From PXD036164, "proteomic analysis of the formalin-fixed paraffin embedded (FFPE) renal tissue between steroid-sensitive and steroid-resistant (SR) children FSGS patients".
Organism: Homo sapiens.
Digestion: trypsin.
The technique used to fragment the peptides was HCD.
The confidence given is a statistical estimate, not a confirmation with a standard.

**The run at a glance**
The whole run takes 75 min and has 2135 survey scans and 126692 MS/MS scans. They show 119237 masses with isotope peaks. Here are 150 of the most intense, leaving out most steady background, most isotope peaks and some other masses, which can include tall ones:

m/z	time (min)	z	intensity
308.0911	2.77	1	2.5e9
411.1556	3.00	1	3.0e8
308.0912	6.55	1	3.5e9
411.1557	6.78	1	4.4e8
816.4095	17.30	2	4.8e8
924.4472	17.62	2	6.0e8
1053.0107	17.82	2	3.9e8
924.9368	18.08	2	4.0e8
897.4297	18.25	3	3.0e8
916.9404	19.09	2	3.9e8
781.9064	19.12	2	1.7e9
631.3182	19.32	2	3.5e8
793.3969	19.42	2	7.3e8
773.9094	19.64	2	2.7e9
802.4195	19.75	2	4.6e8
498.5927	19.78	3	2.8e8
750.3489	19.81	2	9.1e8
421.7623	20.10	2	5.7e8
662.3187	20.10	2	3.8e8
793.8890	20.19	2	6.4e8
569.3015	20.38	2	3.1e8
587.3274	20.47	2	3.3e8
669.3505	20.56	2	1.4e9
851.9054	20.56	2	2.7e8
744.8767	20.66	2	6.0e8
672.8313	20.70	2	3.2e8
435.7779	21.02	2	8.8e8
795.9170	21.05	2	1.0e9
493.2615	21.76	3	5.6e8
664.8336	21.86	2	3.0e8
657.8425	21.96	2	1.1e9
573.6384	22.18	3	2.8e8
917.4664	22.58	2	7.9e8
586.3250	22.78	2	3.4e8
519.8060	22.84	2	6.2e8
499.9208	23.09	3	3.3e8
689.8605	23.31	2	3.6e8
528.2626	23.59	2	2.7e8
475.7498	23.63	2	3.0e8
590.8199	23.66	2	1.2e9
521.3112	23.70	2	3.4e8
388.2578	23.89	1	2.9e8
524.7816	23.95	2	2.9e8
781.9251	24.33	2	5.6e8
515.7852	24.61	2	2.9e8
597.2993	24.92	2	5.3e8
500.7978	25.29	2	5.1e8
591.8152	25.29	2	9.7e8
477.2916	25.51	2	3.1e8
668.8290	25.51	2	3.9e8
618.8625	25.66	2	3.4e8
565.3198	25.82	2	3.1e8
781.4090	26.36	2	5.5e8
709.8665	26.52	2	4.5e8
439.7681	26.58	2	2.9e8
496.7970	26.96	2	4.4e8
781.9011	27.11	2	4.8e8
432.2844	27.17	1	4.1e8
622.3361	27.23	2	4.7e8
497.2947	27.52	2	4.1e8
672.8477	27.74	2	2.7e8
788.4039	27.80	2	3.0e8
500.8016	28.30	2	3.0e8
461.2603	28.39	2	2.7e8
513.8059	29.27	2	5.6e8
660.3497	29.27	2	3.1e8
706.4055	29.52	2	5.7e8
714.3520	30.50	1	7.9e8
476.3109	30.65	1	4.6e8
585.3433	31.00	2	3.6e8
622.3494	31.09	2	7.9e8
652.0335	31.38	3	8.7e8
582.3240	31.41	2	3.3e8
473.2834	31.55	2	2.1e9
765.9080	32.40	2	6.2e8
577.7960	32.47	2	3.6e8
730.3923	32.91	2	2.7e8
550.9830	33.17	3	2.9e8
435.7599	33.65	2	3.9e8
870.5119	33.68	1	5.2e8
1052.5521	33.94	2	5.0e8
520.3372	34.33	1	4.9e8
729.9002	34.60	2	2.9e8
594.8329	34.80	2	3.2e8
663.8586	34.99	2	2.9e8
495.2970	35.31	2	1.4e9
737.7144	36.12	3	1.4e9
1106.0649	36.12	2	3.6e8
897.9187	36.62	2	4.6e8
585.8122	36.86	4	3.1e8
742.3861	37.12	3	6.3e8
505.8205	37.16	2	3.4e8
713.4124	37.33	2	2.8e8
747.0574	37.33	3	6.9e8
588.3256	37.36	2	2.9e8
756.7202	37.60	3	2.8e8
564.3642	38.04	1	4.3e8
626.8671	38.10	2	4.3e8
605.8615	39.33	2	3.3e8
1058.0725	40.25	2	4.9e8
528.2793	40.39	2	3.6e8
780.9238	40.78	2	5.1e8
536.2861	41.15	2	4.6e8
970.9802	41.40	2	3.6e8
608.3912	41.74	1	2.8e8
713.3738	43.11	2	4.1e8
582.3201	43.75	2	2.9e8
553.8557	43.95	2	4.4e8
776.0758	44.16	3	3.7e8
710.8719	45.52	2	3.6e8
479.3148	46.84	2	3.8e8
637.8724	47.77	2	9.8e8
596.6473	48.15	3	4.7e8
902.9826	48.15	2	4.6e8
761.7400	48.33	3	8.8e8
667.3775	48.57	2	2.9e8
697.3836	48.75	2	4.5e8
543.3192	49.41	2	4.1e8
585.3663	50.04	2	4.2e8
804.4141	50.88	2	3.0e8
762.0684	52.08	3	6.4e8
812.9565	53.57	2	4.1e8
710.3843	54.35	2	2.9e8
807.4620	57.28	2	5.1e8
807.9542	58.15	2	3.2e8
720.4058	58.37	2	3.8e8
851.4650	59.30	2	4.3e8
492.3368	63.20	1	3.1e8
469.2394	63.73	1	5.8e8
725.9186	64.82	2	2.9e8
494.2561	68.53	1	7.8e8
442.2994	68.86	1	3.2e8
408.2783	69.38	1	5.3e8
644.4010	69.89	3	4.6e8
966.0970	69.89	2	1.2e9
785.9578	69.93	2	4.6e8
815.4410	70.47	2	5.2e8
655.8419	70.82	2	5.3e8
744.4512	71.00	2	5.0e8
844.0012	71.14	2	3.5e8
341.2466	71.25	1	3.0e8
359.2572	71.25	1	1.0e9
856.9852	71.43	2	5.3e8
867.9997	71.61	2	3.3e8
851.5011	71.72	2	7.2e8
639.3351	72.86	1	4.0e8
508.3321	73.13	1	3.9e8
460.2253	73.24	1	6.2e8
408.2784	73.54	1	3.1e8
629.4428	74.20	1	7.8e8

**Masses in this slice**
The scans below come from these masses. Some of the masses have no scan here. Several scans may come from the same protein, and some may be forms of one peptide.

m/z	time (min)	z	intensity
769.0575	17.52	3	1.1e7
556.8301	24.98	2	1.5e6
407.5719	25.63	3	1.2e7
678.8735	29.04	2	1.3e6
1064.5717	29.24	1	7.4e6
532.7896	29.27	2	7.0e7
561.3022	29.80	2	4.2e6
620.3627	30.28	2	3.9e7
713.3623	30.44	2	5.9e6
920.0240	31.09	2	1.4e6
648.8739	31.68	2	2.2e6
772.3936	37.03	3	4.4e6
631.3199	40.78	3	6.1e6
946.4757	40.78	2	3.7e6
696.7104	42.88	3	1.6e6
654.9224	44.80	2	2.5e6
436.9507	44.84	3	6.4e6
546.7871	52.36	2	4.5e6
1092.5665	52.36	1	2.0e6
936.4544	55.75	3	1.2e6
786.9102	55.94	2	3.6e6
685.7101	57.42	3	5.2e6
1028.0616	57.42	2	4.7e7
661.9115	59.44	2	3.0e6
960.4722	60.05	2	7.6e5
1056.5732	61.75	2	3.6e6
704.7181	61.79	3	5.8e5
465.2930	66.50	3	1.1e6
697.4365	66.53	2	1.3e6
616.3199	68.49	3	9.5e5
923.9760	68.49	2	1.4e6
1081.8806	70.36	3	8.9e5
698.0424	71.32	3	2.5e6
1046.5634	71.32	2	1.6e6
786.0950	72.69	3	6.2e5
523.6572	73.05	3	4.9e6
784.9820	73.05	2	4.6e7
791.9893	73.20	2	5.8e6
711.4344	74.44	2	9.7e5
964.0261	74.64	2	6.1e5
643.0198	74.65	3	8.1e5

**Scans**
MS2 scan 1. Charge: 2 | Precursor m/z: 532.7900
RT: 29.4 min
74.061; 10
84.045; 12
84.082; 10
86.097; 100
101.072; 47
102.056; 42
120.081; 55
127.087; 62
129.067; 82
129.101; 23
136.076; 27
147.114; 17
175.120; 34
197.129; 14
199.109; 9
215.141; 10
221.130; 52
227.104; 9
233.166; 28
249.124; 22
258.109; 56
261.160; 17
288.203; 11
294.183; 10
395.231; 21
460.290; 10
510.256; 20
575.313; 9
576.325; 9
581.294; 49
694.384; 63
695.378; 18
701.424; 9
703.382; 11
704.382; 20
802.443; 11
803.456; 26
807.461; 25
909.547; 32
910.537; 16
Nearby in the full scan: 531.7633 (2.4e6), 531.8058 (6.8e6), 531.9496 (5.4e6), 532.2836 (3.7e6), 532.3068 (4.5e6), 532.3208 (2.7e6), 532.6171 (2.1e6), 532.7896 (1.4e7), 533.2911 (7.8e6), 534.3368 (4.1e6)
Shortlist:
- GAEILADTFK: 0.99
Protein: N(G),N(G)-dimethylarginine dimethylaminohydrolase 1 (DDAH1, O94760)
Peak assignments:
  147.114 y1 +K
  294.183 y2 +F
  395.231 y3 +T
  510.256 y4 +D
  581.294 y5 +A
  694.384 y6 +L
  807.461 y7 +I
  129.067 b2 +GA
  258.109 b3 +E
  129.101 y1-H2O
  101.072 a2
  221.130 int. TF-CO
  249.124 int. TF
  74.061 immonium T
  84.045 immonium E-H2O
  84.082 immonium K-NH3
  86.097 immonium L/I
  102.056 immonium E
  120.081 immonium F

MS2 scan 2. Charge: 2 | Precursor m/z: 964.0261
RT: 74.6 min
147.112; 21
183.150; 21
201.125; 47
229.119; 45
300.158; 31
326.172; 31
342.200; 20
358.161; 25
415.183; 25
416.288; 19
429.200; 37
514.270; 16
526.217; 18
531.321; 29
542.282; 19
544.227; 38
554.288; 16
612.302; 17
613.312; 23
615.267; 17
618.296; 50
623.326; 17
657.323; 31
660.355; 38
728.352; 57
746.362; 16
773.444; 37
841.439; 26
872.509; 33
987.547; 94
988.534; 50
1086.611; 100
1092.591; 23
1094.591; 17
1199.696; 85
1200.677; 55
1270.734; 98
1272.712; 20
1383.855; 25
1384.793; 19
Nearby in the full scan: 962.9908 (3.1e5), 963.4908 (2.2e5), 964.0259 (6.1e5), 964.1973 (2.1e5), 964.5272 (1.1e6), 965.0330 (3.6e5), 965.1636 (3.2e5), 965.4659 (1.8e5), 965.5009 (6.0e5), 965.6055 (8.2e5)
Shortlist:
- DLADELALVDVIEDK[Formyl]LK: 0.90
Protein: L-lactate dehydrogenase A chain (LDHA, P00338)
Peak assignments:
  147.112 y1 +K
  416.288 y3 +K[Formyl]L
  531.321 y4 +D
  660.355 y5 +E
  773.444 y6 +I
  872.509 y7 +V
  987.547 y8 +D
  1086.611 y9 +V
  1199.696 y10 +L
  1270.734 y11 +A
  229.119 b2 +DL
  300.158 b3 +A
  415.183 b4 +D
  544.227 b5 +E
  657.323 b6 +L
  728.352 b7 +A
  841.439 b8 +L
  526.217 b5-H2O
  201.125 a2
  358.161 int. DEL
  429.200 int. LADE

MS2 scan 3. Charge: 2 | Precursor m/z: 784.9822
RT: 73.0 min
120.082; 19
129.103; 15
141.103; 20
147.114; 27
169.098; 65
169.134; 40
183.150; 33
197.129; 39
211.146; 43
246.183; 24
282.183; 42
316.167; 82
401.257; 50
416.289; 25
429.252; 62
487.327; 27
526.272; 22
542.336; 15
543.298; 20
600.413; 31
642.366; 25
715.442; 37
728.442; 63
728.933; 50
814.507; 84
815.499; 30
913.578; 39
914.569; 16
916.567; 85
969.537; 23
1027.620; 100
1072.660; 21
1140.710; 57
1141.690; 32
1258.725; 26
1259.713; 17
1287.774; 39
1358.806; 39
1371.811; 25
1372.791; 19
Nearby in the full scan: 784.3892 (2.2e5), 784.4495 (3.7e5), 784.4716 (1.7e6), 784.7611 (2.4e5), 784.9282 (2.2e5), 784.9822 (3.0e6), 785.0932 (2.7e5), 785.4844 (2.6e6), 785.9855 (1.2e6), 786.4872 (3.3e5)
Shortlist:
- IPAFLNVVDIAGLVK: 0.99
Protein: Obg-like ATPase 1 (OLA1, Q9NTK5)
Peak assignments:
  147.114 y1 +K
  246.183 y2 +V
  416.289 y4 +GL
  487.327 y5 +A
  600.413 y6 +I
  715.442 y7 +D
  814.507 y8 +V
  913.578 y9 +V
  1027.620 y10 +N
  1140.710 y11 +L
  1287.774 y12 +F
  1358.806 y13 +A
  728.442 y14++ +P
  211.146 b2 +IP
  282.183 b3 +A
  429.252 b4 +F
  542.336 b5 +L
  969.537 b9
  129.103 y1-H2O
  183.150 a2
  401.257 a4
  141.103 int. PA-CO
  169.098 int. PA
  316.167 int. PAF
  543.298 int. PAFLN
  642.366 int. PAFLNV
  120.082 immonium F

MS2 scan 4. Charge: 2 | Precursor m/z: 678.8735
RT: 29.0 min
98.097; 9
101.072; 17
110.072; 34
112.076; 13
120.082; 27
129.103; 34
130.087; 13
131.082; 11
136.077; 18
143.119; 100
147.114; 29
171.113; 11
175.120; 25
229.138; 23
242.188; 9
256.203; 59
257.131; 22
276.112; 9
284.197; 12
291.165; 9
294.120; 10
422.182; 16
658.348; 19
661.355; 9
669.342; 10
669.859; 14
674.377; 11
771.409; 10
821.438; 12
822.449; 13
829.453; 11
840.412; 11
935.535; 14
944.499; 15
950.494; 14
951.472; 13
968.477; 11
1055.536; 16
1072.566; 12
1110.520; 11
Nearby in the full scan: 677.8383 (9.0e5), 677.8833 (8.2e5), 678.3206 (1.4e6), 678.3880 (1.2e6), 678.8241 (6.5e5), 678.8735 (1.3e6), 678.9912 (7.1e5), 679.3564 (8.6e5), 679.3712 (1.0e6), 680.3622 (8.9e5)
Shortlist:
- [Formyl]-QHQLYVGVLGSK: 0.40
- something unlisted: 0.60
Protein: N(G),N(G)-dimethylarginine dimethylaminohydrolase 1 (DDAH1, O94760), if the peptide is right
Peak assignments:
  147.114 y1 +K
  291.165 y3 +GS
  294.120 b2 +[Formyl]-QH
  422.182 b3 +Q
  129.103 y1-H2O
  130.087 y1-NH3
  276.112 b2-H2O
  669.859 parent-H2O++
  101.072 immonium Q
  110.072 immonium H
  136.077 immonium Y

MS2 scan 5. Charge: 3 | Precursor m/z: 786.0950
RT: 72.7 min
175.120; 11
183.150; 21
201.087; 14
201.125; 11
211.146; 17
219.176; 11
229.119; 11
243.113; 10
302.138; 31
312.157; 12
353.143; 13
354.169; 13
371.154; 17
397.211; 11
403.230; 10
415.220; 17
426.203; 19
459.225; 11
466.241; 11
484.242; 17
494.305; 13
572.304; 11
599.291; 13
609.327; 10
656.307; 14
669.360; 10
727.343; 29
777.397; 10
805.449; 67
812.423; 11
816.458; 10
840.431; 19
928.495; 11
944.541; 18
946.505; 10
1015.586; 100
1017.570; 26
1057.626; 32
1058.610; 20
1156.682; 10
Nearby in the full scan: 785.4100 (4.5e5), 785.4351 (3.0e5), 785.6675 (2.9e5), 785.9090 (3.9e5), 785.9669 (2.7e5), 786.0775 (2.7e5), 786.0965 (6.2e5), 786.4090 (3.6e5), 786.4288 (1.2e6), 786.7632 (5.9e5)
Shortlist:
- EATSIPGFPAEGAIPLPVDFLSK: 0.90
Protein: Microtubule-associated protein tau (MAPT, P10636)
Peak assignments:
  494.305 y4
  609.327 y5 +D
  805.449 y7 +PV
  403.230 y7++
  1015.586 y9 +PL
  201.087 b2 +EA
  302.138 b3 +T
  371.154 b4-H2O
  484.242 b5-H2O
  312.157 int. PVD
  426.203 int. PAEGA
  459.225 int. PVDF
  669.360 int. PLPVDF

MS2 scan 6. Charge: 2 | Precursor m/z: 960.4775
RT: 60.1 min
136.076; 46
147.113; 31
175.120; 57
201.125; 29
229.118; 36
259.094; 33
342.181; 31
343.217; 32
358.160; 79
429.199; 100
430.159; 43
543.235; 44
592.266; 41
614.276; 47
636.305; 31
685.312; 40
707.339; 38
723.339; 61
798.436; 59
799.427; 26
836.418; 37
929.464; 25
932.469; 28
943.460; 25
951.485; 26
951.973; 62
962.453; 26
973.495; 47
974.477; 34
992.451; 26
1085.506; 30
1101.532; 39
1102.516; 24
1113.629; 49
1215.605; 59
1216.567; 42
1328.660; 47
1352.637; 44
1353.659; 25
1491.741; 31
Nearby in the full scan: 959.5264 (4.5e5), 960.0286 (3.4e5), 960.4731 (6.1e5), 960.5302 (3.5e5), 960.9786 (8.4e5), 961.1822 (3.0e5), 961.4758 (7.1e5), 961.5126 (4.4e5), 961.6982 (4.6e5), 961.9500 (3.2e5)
Shortlist:
- [Formyl]-SLEAYLNQHLSGFGAER: 0.85
- something unlisted: 0.15
Protein: Acyl-CoA dehydrogenase family member 11 (ACAD11, Q709F0)
Peak assignments:
  175.120 y1 +R
  636.305 y6
  723.339 y7 +S
  836.418 y8 +L
  973.495 y9 +H
  1101.532 y10 +Q
  1215.605 y11 +N
  1328.660 y12 +L
  1491.741 y13 +Y
  229.118 b2 +[Formyl]-SL
  358.160 b3 +E
  429.199 b4 +A
  592.266 b5 +Y
  201.125 a2
  136.076 immonium Y

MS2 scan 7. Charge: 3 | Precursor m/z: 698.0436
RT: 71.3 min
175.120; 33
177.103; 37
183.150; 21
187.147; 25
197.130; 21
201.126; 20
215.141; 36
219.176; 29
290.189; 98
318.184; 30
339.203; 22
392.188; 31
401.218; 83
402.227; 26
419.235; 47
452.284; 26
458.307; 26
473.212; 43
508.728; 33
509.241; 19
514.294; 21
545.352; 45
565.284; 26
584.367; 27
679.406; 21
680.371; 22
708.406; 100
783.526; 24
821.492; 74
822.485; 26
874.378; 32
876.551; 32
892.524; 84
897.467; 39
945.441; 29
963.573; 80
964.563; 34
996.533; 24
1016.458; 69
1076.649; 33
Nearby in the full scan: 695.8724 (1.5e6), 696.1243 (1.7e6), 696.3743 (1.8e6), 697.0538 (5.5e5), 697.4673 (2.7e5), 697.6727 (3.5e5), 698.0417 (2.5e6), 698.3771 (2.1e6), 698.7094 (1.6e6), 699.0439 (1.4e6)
Shortlist:
- M[Oxidation]LVEPAC[Carbamidomethyl]GAALAAIYSGLLR: 0.90
Protein: Serine dehydratase-like (SDSL, Q96GA7)
Peak assignments:
  175.120 y1 +R
  458.307 y4 +GLL
  708.406 y6 +YS
  821.492 y7 +I
  892.524 y8 +A
  963.573 y9 +A
  1076.649 y10 +L
  874.378 b8
  1016.458 b10 +AA
  197.130 b2-CH4SO

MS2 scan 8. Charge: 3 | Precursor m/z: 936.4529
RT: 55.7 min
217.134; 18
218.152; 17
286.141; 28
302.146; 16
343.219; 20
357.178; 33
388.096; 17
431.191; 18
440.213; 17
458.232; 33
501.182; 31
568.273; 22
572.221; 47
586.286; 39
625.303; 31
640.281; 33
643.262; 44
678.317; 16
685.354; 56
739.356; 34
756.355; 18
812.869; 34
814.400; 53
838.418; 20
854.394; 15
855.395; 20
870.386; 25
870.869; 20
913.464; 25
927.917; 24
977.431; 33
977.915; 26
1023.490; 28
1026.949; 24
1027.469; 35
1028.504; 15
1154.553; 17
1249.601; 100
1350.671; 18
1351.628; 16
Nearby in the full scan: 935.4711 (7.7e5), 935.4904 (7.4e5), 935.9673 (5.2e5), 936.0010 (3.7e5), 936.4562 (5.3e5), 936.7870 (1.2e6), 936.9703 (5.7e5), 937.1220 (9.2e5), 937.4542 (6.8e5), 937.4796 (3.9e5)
Shortlist:
- [Carbamidomethyl]-IDATQVEVNPFGETPEGQVVC[Carbamidomethyl]FDAK: 0.75
- something unlisted: 0.25
Protein: Succinate--CoA ligase [GDP-forming] subunit beta, mitochondrial (SUCLG2, Q96I99), if the peptide is right
Peak assignments:
  218.152 y2 +AK
  640.281 y5 +C[Carbamidomethyl]FD
  739.356 y6 +V
  838.418 y7 +V
  1023.490 y9 +GQ
  1249.601 y11 +PE
  625.303 y11++
  286.141 b2 +[Carbamidomethyl]-ID
  357.178 b3 +A
  458.232 b4 +T
  586.286 b5 +Q
  685.354 b6 +V
  814.400 b7 +E
  913.464 b8 +V
  440.213 b4-H2O
  568.273 b5-H2O

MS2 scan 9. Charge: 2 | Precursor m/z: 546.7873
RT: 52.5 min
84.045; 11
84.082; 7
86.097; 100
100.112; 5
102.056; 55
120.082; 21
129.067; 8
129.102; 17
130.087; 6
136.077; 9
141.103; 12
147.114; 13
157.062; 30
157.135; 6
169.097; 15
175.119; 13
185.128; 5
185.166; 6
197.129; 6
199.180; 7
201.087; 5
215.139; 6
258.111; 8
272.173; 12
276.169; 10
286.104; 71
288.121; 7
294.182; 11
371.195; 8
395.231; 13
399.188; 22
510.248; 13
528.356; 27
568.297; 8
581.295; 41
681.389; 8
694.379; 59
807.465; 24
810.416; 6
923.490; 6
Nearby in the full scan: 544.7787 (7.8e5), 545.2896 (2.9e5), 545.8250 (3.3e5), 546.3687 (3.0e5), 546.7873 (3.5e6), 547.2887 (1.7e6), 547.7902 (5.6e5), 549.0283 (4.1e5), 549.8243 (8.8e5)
Against scan 1, the neutral mass is about 27.99 Da heavier. Recurring here: scan 1's y1, y2, y3, y5, y6 and y7. Shifted by that mass: that scan's b2 to 157.062, b3 to 286.104.
Shortlist:
- [Formyl]-GAEILADTFK: 0.85
- something unlisted: 0.15
Protein: N(G),N(G)-dimethylarginine dimethylaminohydrolase 1 (DDAH1, O94760)
Peak assignments:
  147.114 y1 +K
  294.182 y2 +F
  395.231 y3 +T
  581.295 y5 +AD
  694.379 y6 +L
  807.465 y7 +I
  157.062 b2 +[Formyl]-GA
  286.104 b3 +E
  399.188 b4 +I
  129.102 y1-H2O
  130.087 y1-NH3
  276.169 y2-H2O
  129.067 a2
  258.111 a3
  371.195 a4
  157.135 int. LA-CO
  185.128 int. LA
  201.087 int. AE
  288.121 int. ADT
  84.045 immonium E-H2O
  84.082 immonium K-NH3
  86.097 immonium L/I
  102.056 immonium E
  120.082 immonium F

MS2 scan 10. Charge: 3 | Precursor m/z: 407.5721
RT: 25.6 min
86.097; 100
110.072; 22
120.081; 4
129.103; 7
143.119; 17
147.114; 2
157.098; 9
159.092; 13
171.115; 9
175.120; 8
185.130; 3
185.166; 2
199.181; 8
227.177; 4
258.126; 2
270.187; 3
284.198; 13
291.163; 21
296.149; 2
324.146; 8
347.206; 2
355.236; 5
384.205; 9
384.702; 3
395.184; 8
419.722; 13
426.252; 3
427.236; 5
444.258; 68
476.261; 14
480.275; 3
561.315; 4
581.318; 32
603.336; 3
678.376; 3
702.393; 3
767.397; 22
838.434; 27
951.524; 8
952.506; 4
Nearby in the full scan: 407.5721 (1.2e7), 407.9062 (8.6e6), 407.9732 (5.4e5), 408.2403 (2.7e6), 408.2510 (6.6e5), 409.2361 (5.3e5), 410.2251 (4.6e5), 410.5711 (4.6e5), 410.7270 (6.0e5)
Shortlist:
- VGIIAWHPTAR: 0.99
Protein: Coronin-1B (CORO1B, Q9BR76)
Peak assignments:
  175.120 y1 +R
  347.206 y3 +TA
  444.258 y4 +P
  581.318 y5 +H
  291.163 y5++
  767.397 y6 +W
  384.205 y6++
  838.434 y7 +A
  419.722 y7++
  951.524 y8 +I
  476.261 y8++
  561.315 y10++ +GI
  157.098 b2 +VG
  426.252 y4-H2O
  427.236 y4-NH3
  129.103 a2
  143.119 int. GI-CO
  171.115 int. GI
  185.130 int. IA
  199.181 int. II-CO
  227.177 int. II
  258.126 int. AW
  284.198 int. GII
  324.146 int. WH
  355.236 int. GIIA
  395.184 int. AWH
  86.097 immonium L/I
  110.072 immonium H
  159.092 immonium W

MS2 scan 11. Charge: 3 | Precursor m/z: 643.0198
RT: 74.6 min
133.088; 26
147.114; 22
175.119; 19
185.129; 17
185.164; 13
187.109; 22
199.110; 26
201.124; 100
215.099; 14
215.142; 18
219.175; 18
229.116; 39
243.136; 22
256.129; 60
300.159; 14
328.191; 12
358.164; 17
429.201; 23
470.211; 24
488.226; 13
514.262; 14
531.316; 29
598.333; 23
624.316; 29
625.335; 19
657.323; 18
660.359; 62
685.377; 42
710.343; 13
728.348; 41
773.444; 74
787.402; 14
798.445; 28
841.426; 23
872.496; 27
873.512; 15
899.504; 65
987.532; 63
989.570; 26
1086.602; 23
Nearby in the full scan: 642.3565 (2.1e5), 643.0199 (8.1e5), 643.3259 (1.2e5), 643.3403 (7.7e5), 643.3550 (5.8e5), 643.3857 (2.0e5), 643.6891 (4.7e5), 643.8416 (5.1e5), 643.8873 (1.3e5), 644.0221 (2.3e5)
Same neutral mass as scan 2, in a different charge state and at about the same time. Recurring here: that scan's b8, y1, y4, y5, y6, y7, y8 and y9.
Shortlist:
- DLADELALVDVIEDK[Formyl]LK: 0.90
Protein: L-lactate dehydrogenase A chain (LDHA, P00338)
Peak assignments:
  147.114 y1 +K
  531.316 y4 +DK[Formyl]L
  660.359 y5 +E
  773.444 y6 +I
  872.496 y7 +V
  987.532 y8 +D
  1086.602 y9 +V
  229.116 b2 +DL
  300.159 b3 +A
  728.348 b7
  841.426 b8 +L
  710.343 b7-H2O
  201.124 a2
  185.129 int. LA
  215.142 int. EL-CO
  243.136 int. EL
  358.164 int. DEL
  429.201 int. LADE

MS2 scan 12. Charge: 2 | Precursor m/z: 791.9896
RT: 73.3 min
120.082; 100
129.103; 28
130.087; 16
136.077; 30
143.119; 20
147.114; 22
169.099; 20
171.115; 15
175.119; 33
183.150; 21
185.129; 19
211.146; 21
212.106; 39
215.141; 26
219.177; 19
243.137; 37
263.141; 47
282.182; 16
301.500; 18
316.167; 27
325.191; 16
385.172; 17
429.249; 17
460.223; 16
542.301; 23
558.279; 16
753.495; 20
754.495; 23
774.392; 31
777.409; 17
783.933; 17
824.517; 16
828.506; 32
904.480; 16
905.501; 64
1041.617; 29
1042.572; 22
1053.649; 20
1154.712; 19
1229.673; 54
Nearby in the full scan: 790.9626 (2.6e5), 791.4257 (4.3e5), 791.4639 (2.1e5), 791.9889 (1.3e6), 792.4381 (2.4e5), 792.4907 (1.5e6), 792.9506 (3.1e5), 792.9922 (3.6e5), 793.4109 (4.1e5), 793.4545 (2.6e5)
Shortlist: unknown

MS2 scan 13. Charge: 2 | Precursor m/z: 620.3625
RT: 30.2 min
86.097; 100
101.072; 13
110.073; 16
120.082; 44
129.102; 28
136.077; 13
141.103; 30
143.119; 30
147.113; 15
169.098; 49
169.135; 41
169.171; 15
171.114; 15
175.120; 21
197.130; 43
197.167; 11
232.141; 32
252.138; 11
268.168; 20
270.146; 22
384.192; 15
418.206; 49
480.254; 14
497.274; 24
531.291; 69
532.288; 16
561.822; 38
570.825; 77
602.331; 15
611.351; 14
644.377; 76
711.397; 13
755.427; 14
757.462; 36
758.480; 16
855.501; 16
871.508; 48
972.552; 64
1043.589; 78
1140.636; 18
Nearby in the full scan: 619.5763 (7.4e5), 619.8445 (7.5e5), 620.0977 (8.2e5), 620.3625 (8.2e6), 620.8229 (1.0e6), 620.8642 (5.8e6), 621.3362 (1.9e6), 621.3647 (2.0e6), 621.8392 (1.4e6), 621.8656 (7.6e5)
Shortlist:
- VPATNLILGEGR: 0.99
Protein: Acyl-CoA dehydrogenase family member 11 (ACAD11, Q709F0)
Peak assignments:
  175.120 y1 +R
  232.141 y2 +G
  418.206 y4 +GE
  531.291 y5 +L
  644.377 y6 +I
  757.462 y7 +L
  871.508 y8 +N
  972.552 y9 +T
  1043.589 y10 +A
  1140.636 y11 +P
  570.825 y11++
  197.130 b2 +VP
  268.168 b3 +A
  561.822 y11-H2O++
  169.135 a2
  611.351 parent-H2O++
  141.103 int. PA-CO
  143.119 int. LG-CO
  169.098 int. PA
  171.114 int. LG
  270.146 int. PAT
  384.192 int. PATN
  497.274 int. PATNL
  86.097 immonium L/I

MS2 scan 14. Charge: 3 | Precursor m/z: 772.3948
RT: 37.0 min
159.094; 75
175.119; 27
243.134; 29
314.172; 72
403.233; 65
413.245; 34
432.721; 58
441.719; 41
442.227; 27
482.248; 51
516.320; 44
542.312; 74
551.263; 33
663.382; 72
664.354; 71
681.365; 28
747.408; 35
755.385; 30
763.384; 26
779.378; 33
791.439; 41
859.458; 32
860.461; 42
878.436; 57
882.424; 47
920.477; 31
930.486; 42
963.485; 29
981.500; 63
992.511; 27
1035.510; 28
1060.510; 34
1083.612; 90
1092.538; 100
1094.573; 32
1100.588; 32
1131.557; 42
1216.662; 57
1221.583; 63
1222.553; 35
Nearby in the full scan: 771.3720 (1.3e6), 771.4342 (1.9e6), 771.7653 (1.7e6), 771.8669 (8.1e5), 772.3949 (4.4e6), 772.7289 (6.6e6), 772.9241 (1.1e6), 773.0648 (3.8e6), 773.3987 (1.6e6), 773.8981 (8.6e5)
Shortlist: unknown

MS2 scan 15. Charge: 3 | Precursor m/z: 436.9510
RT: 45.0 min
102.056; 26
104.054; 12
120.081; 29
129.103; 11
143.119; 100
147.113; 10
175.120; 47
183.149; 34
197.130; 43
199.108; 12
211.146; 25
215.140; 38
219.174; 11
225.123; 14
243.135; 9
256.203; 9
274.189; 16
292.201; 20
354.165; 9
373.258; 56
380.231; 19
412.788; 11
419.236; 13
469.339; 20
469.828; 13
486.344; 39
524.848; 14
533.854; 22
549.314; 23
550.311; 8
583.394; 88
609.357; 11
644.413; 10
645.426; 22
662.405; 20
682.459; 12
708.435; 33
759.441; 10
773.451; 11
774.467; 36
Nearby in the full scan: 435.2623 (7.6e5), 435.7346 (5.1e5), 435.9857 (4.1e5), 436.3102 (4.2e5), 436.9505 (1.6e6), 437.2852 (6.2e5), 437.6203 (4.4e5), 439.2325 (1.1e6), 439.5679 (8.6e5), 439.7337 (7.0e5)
Shortlist:
- ELELK[Methyl]VPLVVR: 0.90
Protein: Succinate--CoA ligase [GDP-forming] subunit beta, mitochondrial (SUCLG2, Q96I99)
Peak assignments:
  175.120 y1 +R
  274.189 y2 +V
  373.258 y3 +V
  486.344 y4 +L
  583.394 y5 +P
  292.201 y5++
  682.459 y6 +V
  412.788 y7++ +K[Methyl]
  469.339 y8++ +L
  533.854 y9++ +E
  243.135 b2 +EL
  524.848 y9-H2O++
  225.123 b2-H2O
  354.165 b3-H2O
  609.357 b5-H2O
  708.435 b6-H2O
  102.056 a1
  215.140 a2
  183.149 int. PL-CO
  197.130 int. VP
  211.146 int. PL
  256.203 int. LK[Methyl]

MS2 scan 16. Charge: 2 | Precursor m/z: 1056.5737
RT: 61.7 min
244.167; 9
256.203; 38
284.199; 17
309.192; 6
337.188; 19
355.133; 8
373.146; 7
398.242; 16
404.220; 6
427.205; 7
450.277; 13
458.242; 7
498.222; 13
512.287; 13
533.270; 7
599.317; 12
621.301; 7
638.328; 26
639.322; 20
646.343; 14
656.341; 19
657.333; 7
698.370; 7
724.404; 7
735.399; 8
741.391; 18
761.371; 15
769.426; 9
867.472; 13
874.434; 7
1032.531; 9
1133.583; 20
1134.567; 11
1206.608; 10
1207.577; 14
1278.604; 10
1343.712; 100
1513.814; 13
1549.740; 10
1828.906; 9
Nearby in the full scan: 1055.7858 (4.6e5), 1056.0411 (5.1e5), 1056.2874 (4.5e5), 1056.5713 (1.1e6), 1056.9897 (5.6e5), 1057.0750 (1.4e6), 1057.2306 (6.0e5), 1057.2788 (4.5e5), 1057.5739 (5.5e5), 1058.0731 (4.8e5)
Shortlist:
- [Carbamidomethyl]-ILNNSGLPITSAIDLEDAAK: 0.75
- something unlisted: 0.25
Protein: Succinate--CoA ligase [GDP-forming] subunit beta, mitochondrial (SUCLG2, Q96I99), if the peptide is right
Peak assignments:
  404.220 y4
  646.343 y6 +LE
  761.371 y7 +D
  1032.531 y10 +SAI
  1133.583 y11 +T
  1343.712 y13 +PI
  1513.814 y15 +GL
  284.199 b2 +[Carbamidomethyl]-IL
  398.242 b3 +N
  512.287 b4 +N
  599.317 b5 +S
  656.341 b6 +G
  769.426 b7 +L
  638.328 b6-H2O
  639.322 b6-NH3
  256.203 a2

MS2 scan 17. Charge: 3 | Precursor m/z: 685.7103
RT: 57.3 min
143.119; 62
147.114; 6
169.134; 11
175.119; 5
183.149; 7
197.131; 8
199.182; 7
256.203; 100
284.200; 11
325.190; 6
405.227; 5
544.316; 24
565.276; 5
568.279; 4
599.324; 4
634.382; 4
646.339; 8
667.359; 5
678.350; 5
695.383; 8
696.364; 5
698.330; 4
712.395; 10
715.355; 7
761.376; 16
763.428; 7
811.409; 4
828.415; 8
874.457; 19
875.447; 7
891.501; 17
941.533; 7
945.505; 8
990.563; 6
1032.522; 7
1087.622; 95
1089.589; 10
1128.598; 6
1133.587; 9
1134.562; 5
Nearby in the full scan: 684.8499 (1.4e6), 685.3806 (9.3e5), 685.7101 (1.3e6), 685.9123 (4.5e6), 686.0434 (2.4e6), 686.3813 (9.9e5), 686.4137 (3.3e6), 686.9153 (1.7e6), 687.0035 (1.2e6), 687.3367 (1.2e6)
Shortlist:
- ILNNSGLPITSAIDLEDAAK: 0.90
Protein: Succinate--CoA ligase [GDP-forming] subunit beta, mitochondrial (SUCLG2, Q96I99)
Peak assignments:
  147.114 y1 +K
  646.339 y6
  761.376 y7 +D
  874.457 y8 +I
  945.505 y9 +A
  1032.522 y10 +S
  1133.587 y11 +T
  599.324 b6
  712.395 b7 +L
  695.383 b7-NH3
  199.182 a2

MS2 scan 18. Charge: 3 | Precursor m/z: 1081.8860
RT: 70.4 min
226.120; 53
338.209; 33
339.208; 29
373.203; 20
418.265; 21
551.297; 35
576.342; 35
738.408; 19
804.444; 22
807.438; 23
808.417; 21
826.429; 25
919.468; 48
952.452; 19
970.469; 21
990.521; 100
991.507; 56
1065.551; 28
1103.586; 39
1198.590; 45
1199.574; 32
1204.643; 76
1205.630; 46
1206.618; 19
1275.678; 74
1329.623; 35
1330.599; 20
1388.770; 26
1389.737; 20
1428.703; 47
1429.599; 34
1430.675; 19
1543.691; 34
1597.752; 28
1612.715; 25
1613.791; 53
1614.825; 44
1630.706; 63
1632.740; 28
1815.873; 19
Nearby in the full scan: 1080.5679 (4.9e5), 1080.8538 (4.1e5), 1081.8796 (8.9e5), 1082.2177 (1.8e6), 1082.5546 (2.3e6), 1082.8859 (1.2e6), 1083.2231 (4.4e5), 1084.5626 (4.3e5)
Shortlist:
- HLSNVSSTGSIDMVDSPQLATLADEVSASLAK: 0.99
Protein: Microtubule-associated protein tau (MAPT, P10636)
Peak assignments:
  418.265 y4
  576.342 y6 +SA
  338.209 y7++ +V
  804.444 y8 +E
  919.468 y9 +D
  990.521 y10 +A
  1103.586 y11 +L
  1204.643 y12 +T
  1275.678 y13 +A
  1388.770 y14 +L
  807.438 y16++ +PQ
  551.297 b5
  970.469 b10
  1198.590 b12 +ID
  1329.623 b13 +M
  1428.703 b14 +V
  1543.691 b15 +D
  1630.706 b16 +S
  952.452 b10-H2O
  1065.551 b11-H2O
  1612.715 b16-H2O
  226.120 int. PQ

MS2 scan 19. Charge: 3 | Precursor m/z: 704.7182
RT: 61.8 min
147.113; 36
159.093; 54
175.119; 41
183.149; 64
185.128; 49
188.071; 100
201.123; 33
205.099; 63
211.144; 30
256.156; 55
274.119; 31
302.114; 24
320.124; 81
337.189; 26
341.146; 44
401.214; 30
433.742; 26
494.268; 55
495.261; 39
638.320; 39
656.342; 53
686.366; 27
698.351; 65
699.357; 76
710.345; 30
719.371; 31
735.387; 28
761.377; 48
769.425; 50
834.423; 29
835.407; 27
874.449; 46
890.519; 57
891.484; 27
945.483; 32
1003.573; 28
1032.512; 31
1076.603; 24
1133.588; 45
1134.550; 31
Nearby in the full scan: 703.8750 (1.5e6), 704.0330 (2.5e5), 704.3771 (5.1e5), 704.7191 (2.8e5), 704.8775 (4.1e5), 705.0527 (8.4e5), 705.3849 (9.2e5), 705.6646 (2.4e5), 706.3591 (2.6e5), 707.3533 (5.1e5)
Shortlist:
- [Carbamidomethyl]-ILNNSGLPITSAIDLEDAAK: 0.35
- something unlisted: 0.65
Protein: Succinate--CoA ligase [GDP-forming] subunit beta, mitochondrial (SUCLG2, Q96I99), if the peptide is right
Peak assignments:
  147.113 y1 +K
  761.377 y7
  874.449 y8 +I
  945.483 y9 +A
  1032.512 y10 +S
  1133.588 y11 +T
  656.342 b6
  769.425 b7 +L
  201.123 y2-NH3
  494.268 b4-H2O
  495.261 b4-NH3
  638.320 b6-H2O

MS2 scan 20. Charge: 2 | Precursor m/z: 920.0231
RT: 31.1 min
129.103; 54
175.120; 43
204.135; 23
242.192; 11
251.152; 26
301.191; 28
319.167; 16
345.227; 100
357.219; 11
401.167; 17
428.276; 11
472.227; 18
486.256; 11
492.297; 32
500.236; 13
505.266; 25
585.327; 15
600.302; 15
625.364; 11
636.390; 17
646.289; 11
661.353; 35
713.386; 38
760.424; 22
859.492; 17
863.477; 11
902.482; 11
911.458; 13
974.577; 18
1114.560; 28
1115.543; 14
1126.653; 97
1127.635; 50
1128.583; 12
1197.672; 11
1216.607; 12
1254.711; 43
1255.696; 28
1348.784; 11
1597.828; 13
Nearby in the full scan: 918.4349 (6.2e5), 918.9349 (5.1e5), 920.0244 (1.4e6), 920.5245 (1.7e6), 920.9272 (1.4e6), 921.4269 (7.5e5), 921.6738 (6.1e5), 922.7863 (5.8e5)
Shortlist:
- IKDEVGAPGIVVGVSVDGK: 0.99
Protein: Serine beta-lactamase-like protein LACTB, mitochondrial (LACTB, P83111)
Peak assignments:
  204.135 y2 +GK
  319.167 y3 +D
  505.266 y5 +SV
  661.353 y7 +GV
  760.424 y8 +V
  859.492 y9 +V
  1126.653 y12 +PGI
  1254.711 y14 +GA
  863.477 y18++
  357.219 b3 +IKD
  486.256 b4 +E
  585.327 b5 +V
  713.386 b7 +GA
  129.103 y1-H2O
  401.167 int. DEVG

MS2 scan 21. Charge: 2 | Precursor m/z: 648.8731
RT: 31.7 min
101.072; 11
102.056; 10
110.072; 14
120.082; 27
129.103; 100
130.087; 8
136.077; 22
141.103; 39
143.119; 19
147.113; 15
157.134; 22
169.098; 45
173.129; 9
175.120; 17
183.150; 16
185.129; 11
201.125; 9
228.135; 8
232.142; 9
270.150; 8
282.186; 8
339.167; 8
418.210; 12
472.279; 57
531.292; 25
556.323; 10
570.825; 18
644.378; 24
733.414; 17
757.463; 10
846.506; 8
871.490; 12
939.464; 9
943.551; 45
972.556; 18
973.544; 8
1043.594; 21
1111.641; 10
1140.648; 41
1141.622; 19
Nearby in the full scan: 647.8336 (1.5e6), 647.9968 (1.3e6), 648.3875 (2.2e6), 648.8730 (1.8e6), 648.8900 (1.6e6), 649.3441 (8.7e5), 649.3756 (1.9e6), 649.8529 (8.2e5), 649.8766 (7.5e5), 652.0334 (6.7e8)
Against scan 13, this peptide measures about 57.02 Da heavier. Shared peaks include that scan's y4, y5, y6, y7, y9, y10, y11 and y11++.
Shortlist:
- [Carbamidomethyl]-VPATNLILGEGR: 0.90
Protein: Acyl-CoA dehydrogenase family member 11 (ACAD11, Q709F0)
Peak assignments:
  175.120 y1 +R
  232.142 y2 +G
  418.210 y4 +GE
  531.292 y5 +L
  644.378 y6 +I
  757.463 y7 +L
  972.556 y9 +TN
  1043.594 y10 +A
  1140.648 y11 +P
  570.825 y11++
  129.103 a1
  270.150 int. PAT
  102.056 immonium E

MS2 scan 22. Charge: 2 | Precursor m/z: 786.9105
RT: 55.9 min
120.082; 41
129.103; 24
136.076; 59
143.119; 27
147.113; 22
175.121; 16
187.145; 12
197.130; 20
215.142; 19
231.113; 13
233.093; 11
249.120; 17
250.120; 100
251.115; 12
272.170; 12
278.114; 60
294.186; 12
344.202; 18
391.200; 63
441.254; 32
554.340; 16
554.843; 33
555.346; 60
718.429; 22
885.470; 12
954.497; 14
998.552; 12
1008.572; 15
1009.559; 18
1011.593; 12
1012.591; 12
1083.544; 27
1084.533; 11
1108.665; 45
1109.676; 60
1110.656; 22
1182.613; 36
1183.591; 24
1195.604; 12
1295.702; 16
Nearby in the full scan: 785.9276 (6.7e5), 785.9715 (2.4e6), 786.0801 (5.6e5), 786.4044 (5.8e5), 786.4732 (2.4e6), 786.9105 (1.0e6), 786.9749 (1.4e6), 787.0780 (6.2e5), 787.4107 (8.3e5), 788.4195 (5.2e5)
Shortlist:
- NYIVEDGDIIFFK: 0.99
Protein: Obg-like ATPase 1 (OLA1, Q9NTK5)
Peak assignments:
  147.113 y1 +K
  294.186 y2 +F
  441.254 y3 +F
  554.340 y4 +I
  954.497 y8
  1083.544 y9 +E
  1182.613 y10 +V
  1295.702 y11 +I
  278.114 b2 +NY
  391.200 b3 +I
  129.103 y1-H2O
  250.120 a2
  120.082 immonium F
  136.076 immonium Y

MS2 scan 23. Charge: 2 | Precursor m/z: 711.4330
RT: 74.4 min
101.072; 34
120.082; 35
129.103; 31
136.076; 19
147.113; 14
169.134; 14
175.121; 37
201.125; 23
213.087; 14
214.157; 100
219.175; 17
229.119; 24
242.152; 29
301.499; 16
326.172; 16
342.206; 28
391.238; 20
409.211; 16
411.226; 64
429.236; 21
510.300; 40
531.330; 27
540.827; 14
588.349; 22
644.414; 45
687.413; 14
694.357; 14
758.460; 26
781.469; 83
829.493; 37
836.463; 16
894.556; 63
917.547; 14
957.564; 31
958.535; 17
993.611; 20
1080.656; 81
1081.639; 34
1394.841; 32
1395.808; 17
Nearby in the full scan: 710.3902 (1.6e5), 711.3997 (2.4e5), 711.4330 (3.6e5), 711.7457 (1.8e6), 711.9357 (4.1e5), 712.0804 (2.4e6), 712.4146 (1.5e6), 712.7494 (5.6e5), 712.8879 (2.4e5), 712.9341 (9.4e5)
Shortlist:
- [Formyl]-SLISVIHLITAAR: 0.85
- something unlisted: 0.15
Protein: CDP-diacylglycerol--inositol 3-phosphatidyltransferase (CDIPT, O14735)
Peak assignments:
  175.121 y1 +R
  531.330 y5
  644.414 y6 +L
  781.469 y7 +H
  391.238 y7++
  894.556 y8 +I
  993.611 y9 +V
  1080.656 y10 +S
  540.827 y10++
  229.119 b2 +[Formyl]-SL
  342.206 b3 +I
  429.236 b4 +S
  411.226 b4-H2O
  510.300 b5-H2O
  201.125 a2

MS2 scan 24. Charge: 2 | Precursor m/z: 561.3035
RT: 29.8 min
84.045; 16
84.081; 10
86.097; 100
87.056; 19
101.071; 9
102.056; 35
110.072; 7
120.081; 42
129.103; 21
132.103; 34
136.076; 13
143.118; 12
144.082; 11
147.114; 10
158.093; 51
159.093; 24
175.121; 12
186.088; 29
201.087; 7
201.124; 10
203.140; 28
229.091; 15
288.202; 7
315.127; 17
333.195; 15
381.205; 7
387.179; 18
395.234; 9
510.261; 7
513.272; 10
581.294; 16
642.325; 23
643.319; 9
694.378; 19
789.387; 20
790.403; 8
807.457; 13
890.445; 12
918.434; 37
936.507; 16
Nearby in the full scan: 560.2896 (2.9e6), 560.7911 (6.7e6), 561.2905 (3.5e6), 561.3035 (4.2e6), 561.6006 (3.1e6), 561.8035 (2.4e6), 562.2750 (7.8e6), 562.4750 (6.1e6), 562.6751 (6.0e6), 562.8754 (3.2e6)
Relative to scan 1, the neutral mass is about 57.03 Da heavier. Recurring here: that scan's y1, y3, y4, y5, y6 and y7. Shifted by that mass: that scan's b2 to 186.088, b3 to 315.127.
Shortlist:
- [Carbamidomethyl]-GAEILADTFK: 0.65
- something unlisted: 0.35
Protein: N(G),N(G)-dimethylarginine dimethylaminohydrolase 1 (DDAH1, O94760), if the peptide is right
Peak assignments:
  147.114 y1 +K
  395.234 y3 +TF
  510.261 y4 +D
  581.294 y5 +A
  694.378 y6 +L
  807.457 y7 +I
  936.507 y8 +E
  186.088 b2 +[Carbamidomethyl]-GA
  315.127 b3 +E
  129.103 y1-H2O
  87.056 a1
  158.093 a2
  201.087 int. AE
  84.045 immonium E-H2O
  84.081 immonium K-NH3
  86.097 immonium L/I
  102.056 immonium E
  120.081 immonium F

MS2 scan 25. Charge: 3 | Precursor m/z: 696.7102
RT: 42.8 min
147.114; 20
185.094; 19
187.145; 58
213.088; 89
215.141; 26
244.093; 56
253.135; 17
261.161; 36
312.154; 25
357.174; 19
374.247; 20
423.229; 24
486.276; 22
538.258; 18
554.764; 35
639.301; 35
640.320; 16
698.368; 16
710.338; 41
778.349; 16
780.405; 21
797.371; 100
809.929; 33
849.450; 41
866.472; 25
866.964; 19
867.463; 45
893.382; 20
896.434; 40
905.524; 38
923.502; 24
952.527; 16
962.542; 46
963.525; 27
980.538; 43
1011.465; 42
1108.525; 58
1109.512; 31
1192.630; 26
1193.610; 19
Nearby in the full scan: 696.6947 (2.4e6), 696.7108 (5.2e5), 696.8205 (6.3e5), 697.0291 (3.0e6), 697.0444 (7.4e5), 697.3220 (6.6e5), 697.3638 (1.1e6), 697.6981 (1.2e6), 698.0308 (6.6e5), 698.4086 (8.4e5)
Shortlist:
- DQLIYNLLK[Methyl]EEQTPQNK: 0.20
- DQLIYNLLKE[Methyl]EQTPQNK: 0.10
- DQLIYNLLKEE[Methyl]QTPQNK: 0.10
- something unlisted: 0.60
Protein: L-lactate dehydrogenase A chain (LDHA, P00338), if the peptide is right
Peak assignments (top candidate):
  147.114 y1 +K
  486.276 y4 +PQN
  809.929 y13++
  866.472 y14++ +I
  244.093 b2 +DQ
  357.174 b3 +L

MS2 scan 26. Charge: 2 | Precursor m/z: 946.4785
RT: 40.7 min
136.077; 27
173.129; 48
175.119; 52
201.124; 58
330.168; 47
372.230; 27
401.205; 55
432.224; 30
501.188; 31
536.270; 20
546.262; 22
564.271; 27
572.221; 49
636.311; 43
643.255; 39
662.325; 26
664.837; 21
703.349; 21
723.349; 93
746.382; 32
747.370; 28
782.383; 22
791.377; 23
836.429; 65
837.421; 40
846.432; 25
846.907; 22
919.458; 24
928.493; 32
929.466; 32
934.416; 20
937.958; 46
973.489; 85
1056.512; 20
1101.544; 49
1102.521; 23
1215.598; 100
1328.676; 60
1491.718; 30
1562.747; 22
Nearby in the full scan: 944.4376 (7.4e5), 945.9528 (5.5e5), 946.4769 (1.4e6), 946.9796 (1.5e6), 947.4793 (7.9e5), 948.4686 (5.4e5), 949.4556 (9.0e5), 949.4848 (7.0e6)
Relative to scan 6, this peptide measures about 28.00 Da lighter. The peaks in common include that scan's y6, y7, y8, y9, y10, y11, y12 and y13. Moved by the same mass: scan 6's b2 to 201.124, b3 to 330.168, b4 to 401.205, b5 to 564.271.
Shortlist:
- SLEAYLNQHLSGFGAER: 0.99
Protein: Acyl-CoA dehydrogenase family member 11 (ACAD11, Q709F0)
Peak assignments:
  175.119 y1 +R
  432.224 y4 +GAE
  636.311 y6 +GF
  723.349 y7 +S
  836.429 y8 +L
  973.489 y9 +H
  1101.544 y10 +Q
  1215.598 y11 +N
  1328.676 y12 +L
  664.837 y12++
  1491.718 y13 +Y
  746.382 y13++
  201.124 b2 +SL
  330.168 b3 +E
  401.205 b4 +A
  564.271 b5 +Y
  919.458 b8 +LNQ
  1056.512 b9 +H
  837.421 y15-H2O++
  546.262 b5-H2O
  173.129 a2
  536.270 a5
  937.958 parent-NH3++
  136.077 immonium Y

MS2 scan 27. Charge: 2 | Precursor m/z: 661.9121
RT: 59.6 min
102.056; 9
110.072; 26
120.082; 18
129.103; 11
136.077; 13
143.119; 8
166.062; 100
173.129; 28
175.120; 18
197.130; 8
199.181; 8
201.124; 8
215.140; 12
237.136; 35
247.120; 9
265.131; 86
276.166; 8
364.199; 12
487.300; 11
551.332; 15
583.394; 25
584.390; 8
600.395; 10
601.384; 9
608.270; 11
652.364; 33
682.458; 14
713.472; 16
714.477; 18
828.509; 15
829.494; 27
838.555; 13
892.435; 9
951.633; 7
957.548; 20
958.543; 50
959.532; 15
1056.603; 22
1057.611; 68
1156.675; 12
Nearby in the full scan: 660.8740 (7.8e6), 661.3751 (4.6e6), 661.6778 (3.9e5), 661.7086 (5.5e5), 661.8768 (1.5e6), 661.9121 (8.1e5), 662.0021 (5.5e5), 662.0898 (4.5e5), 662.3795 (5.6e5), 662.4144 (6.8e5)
Shortlist:
- ELELK[Formyl]VPLVVR: 0.40
- something unlisted: 0.60
Protein: Succinate--CoA ligase [GDP-forming] subunit beta, mitochondrial (SUCLG2, Q96I99), if the peptide is right
Peak assignments:
  175.120 y1 +R
  583.394 y5
  682.458 y6 +V
  838.555 y7 +K[Formyl]
  951.633 y8 +L
  102.056 a1
  215.140 a2

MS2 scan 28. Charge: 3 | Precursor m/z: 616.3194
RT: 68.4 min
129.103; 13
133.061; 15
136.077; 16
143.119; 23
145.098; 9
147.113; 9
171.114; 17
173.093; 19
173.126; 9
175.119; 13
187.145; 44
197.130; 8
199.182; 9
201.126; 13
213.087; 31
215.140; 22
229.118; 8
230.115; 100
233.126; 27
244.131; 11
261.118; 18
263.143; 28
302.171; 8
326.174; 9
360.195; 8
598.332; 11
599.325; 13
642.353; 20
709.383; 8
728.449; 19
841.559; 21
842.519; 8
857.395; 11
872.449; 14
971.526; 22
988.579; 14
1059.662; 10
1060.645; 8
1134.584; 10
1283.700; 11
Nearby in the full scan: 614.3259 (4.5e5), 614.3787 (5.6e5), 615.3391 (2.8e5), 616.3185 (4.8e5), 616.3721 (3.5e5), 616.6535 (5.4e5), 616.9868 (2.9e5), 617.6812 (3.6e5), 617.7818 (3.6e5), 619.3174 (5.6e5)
Shortlist:
- TLSEVEESISTLISQPN: 0.90
Protein: COMM domain-containing protein 1 (COMMD1, Q8N668)
Peak assignments:
  133.061 y1 +N
  230.115 y2 +P
  215.140 b2 +TL
  302.171 b3 +S
  213.087 y2-NH3
  197.130 b2-H2O
  857.395 b8-H2O
  187.145 a2

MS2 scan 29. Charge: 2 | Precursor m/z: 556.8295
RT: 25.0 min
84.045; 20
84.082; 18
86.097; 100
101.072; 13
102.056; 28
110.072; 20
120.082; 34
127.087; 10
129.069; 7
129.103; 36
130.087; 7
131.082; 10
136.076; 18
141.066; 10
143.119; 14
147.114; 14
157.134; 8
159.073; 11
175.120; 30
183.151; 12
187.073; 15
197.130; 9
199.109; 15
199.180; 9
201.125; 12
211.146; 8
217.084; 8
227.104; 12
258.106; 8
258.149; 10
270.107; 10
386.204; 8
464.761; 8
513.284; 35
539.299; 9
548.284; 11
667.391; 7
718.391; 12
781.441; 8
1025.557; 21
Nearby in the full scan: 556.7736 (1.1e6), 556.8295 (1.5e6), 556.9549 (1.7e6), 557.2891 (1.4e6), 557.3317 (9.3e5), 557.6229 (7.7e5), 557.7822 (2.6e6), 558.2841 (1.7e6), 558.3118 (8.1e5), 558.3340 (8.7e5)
Shortlist:
- ALPLAVTTGNR: 0.90
Protein: SH3 domain and tetratricopeptide repeat-containing protein 1 (SH3TC1, Q8TE82)
Peak assignments:
  175.120 y1 +R
  548.284 y5
  718.391 y7 +AV
  464.761 y9++ +PL
  157.134 a2
  86.097 immonium L/I

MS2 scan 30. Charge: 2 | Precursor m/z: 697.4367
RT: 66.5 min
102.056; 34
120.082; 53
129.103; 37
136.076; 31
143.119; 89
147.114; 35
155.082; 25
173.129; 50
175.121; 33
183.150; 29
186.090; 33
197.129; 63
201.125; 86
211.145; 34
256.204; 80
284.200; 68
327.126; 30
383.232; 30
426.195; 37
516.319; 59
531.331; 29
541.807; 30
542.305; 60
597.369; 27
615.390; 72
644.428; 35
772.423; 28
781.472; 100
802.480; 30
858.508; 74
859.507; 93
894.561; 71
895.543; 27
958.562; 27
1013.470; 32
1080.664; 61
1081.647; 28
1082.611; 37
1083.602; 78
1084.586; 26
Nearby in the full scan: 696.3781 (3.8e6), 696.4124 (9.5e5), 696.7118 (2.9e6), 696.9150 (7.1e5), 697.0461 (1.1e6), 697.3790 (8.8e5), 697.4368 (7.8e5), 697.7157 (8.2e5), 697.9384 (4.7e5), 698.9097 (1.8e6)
Relative to scan 23, the neutral mass is about 27.99 Da lighter. The peaks in common include scan 23's y1, y5, y7, y8 and y10. Moved by the same mass: scan 23's b2 to 201.125.
Shortlist:
- SLISVIHLITAAR: 0.99
Protein: CDP-diacylglycerol--inositol 3-phosphatidyltransferase (CDIPT, O14735)
Peak assignments:
  175.121 y1 +R
  531.331 y5
  781.472 y7 +HL
  894.561 y8 +I
  1080.664 y10 +SV
  597.369 y11++ +I
  201.125 b2 +SL
  383.232 b4-H2O
  173.129 a2

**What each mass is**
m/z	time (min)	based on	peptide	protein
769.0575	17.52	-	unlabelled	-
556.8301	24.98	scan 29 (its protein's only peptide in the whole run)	ALPLAVTTGNR	SH3TC1 (rests on one peptide)
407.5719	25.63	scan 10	VGIIAWHPTAR	CORO1B
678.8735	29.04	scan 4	[Formyl]-QHQLYVGVLGSK (only a guess)	DDAH1, if the peptide is right
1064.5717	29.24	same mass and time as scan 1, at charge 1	GAEILADTFK	DDAH1
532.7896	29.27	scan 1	GAEILADTFK	DDAH1
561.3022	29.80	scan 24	[Carbamidomethyl]-GAEILADTFK (uncertain)	DDAH1, if the peptide is right
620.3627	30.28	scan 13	VPATNLILGEGR	ACAD11
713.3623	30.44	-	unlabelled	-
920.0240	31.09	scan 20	IKDEVGAPGIVVGVSVDGK	LACTB
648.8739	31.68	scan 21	[Carbamidomethyl]-VPATNLILGEGR	ACAD11
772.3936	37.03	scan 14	unlabelled	-
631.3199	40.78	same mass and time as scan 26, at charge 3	SLEAYLNQHLSGFGAER	ACAD11
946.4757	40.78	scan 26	SLEAYLNQHLSGFGAER	ACAD11
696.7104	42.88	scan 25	DQLIYNLLK[Methyl]EEQTPQNK (only a guess)	LDHA, if the peptide is right
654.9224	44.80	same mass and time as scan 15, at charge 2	ELELK[Methyl]VPLVVR	SUCLG2
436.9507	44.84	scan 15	ELELK[Methyl]VPLVVR	SUCLG2
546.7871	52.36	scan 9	[Formyl]-GAEILADTFK	DDAH1
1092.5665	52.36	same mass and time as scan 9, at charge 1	[Formyl]-GAEILADTFK	DDAH1
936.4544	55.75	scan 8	[Carbamidomethyl]-IDATQVEVNPFGETPEGQVVC[Carbamidomethyl]FDAK (uncertain)	SUCLG2, if the peptide is right
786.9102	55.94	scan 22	NYIVEDGDIIFFK	OLA1
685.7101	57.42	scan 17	ILNNSGLPITSAIDLEDAAK	SUCLG2
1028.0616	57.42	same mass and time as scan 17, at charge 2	ILNNSGLPITSAIDLEDAAK	SUCLG2
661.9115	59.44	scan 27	ELELK[Formyl]VPLVVR (only a guess)	SUCLG2, if the peptide is right
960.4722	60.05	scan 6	[Formyl]-SLEAYLNQHLSGFGAER	ACAD11
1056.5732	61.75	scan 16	[Carbamidomethyl]-ILNNSGLPITSAIDLEDAAK (uncertain)	SUCLG2, if the peptide is right
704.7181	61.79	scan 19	[Carbamidomethyl]-ILNNSGLPITSAIDLEDAAK (only a guess)	SUCLG2, if the peptide is right
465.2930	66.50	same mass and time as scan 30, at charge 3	SLISVIHLITAAR	CDIPT
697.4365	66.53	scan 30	SLISVIHLITAAR	CDIPT
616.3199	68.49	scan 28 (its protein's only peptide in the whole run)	TLSEVEESISTLISQPN	COMMD1 (rests on one peptide)
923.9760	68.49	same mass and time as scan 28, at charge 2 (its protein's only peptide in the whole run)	TLSEVEESISTLISQPN	COMMD1 (rests on one peptide)
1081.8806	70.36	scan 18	HLSNVSSTGSIDMVDSPQLATLADEVSASLAK	MAPT
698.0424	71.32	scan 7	M[Oxidation]LVEPAC[Carbamidomethyl]GAALAAIYSGLLR	SDSL
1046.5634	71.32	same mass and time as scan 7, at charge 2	M[Oxidation]LVEPAC[Carbamidomethyl]GAALAAIYSGLLR	SDSL
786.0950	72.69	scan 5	EATSIPGFPAEGAIPLPVDFLSK	MAPT
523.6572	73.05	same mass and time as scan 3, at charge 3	IPAFLNVVDIAGLVK	OLA1
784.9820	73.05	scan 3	IPAFLNVVDIAGLVK	OLA1
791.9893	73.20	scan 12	unlabelled	-
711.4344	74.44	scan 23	[Formyl]-SLISVIHLITAAR	CDIPT
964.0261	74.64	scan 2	DLADELALVDVIEDK[Formyl]LK	LDHA
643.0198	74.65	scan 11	DLADELALVDVIEDK[Formyl]LK	LDHA

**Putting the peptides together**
- Scans 3 and 22: 2 peptides of Obg-like ATPase 1 (OLA1, Q9NTK5). These scans cover residues 84-98 and 374-386 of its 396 residues.
- Scans 5 and 18: 2 peptides of Microtubule-associated protein tau (MAPT, P10636). These scans cover residues 252-274 and 724-755 of its 758 residues.
- Scans 6, 13, 21 and 26: 2 peptides of Acyl-CoA dehydrogenase family member 11 (ACAD11, Q709F0). These scans cover residues 24-40 and 608-619 of its 780 residues.
- Scans 15 and 17: 2 peptides of Succinate--CoA ligase [GDP-forming] subunit beta, mitochondrial (SUCLG2, Q96I99). These scans cover residues 382-392 and 404-423 of its 432 residues. Scans 8, 16, 19 and 27 may belong here too.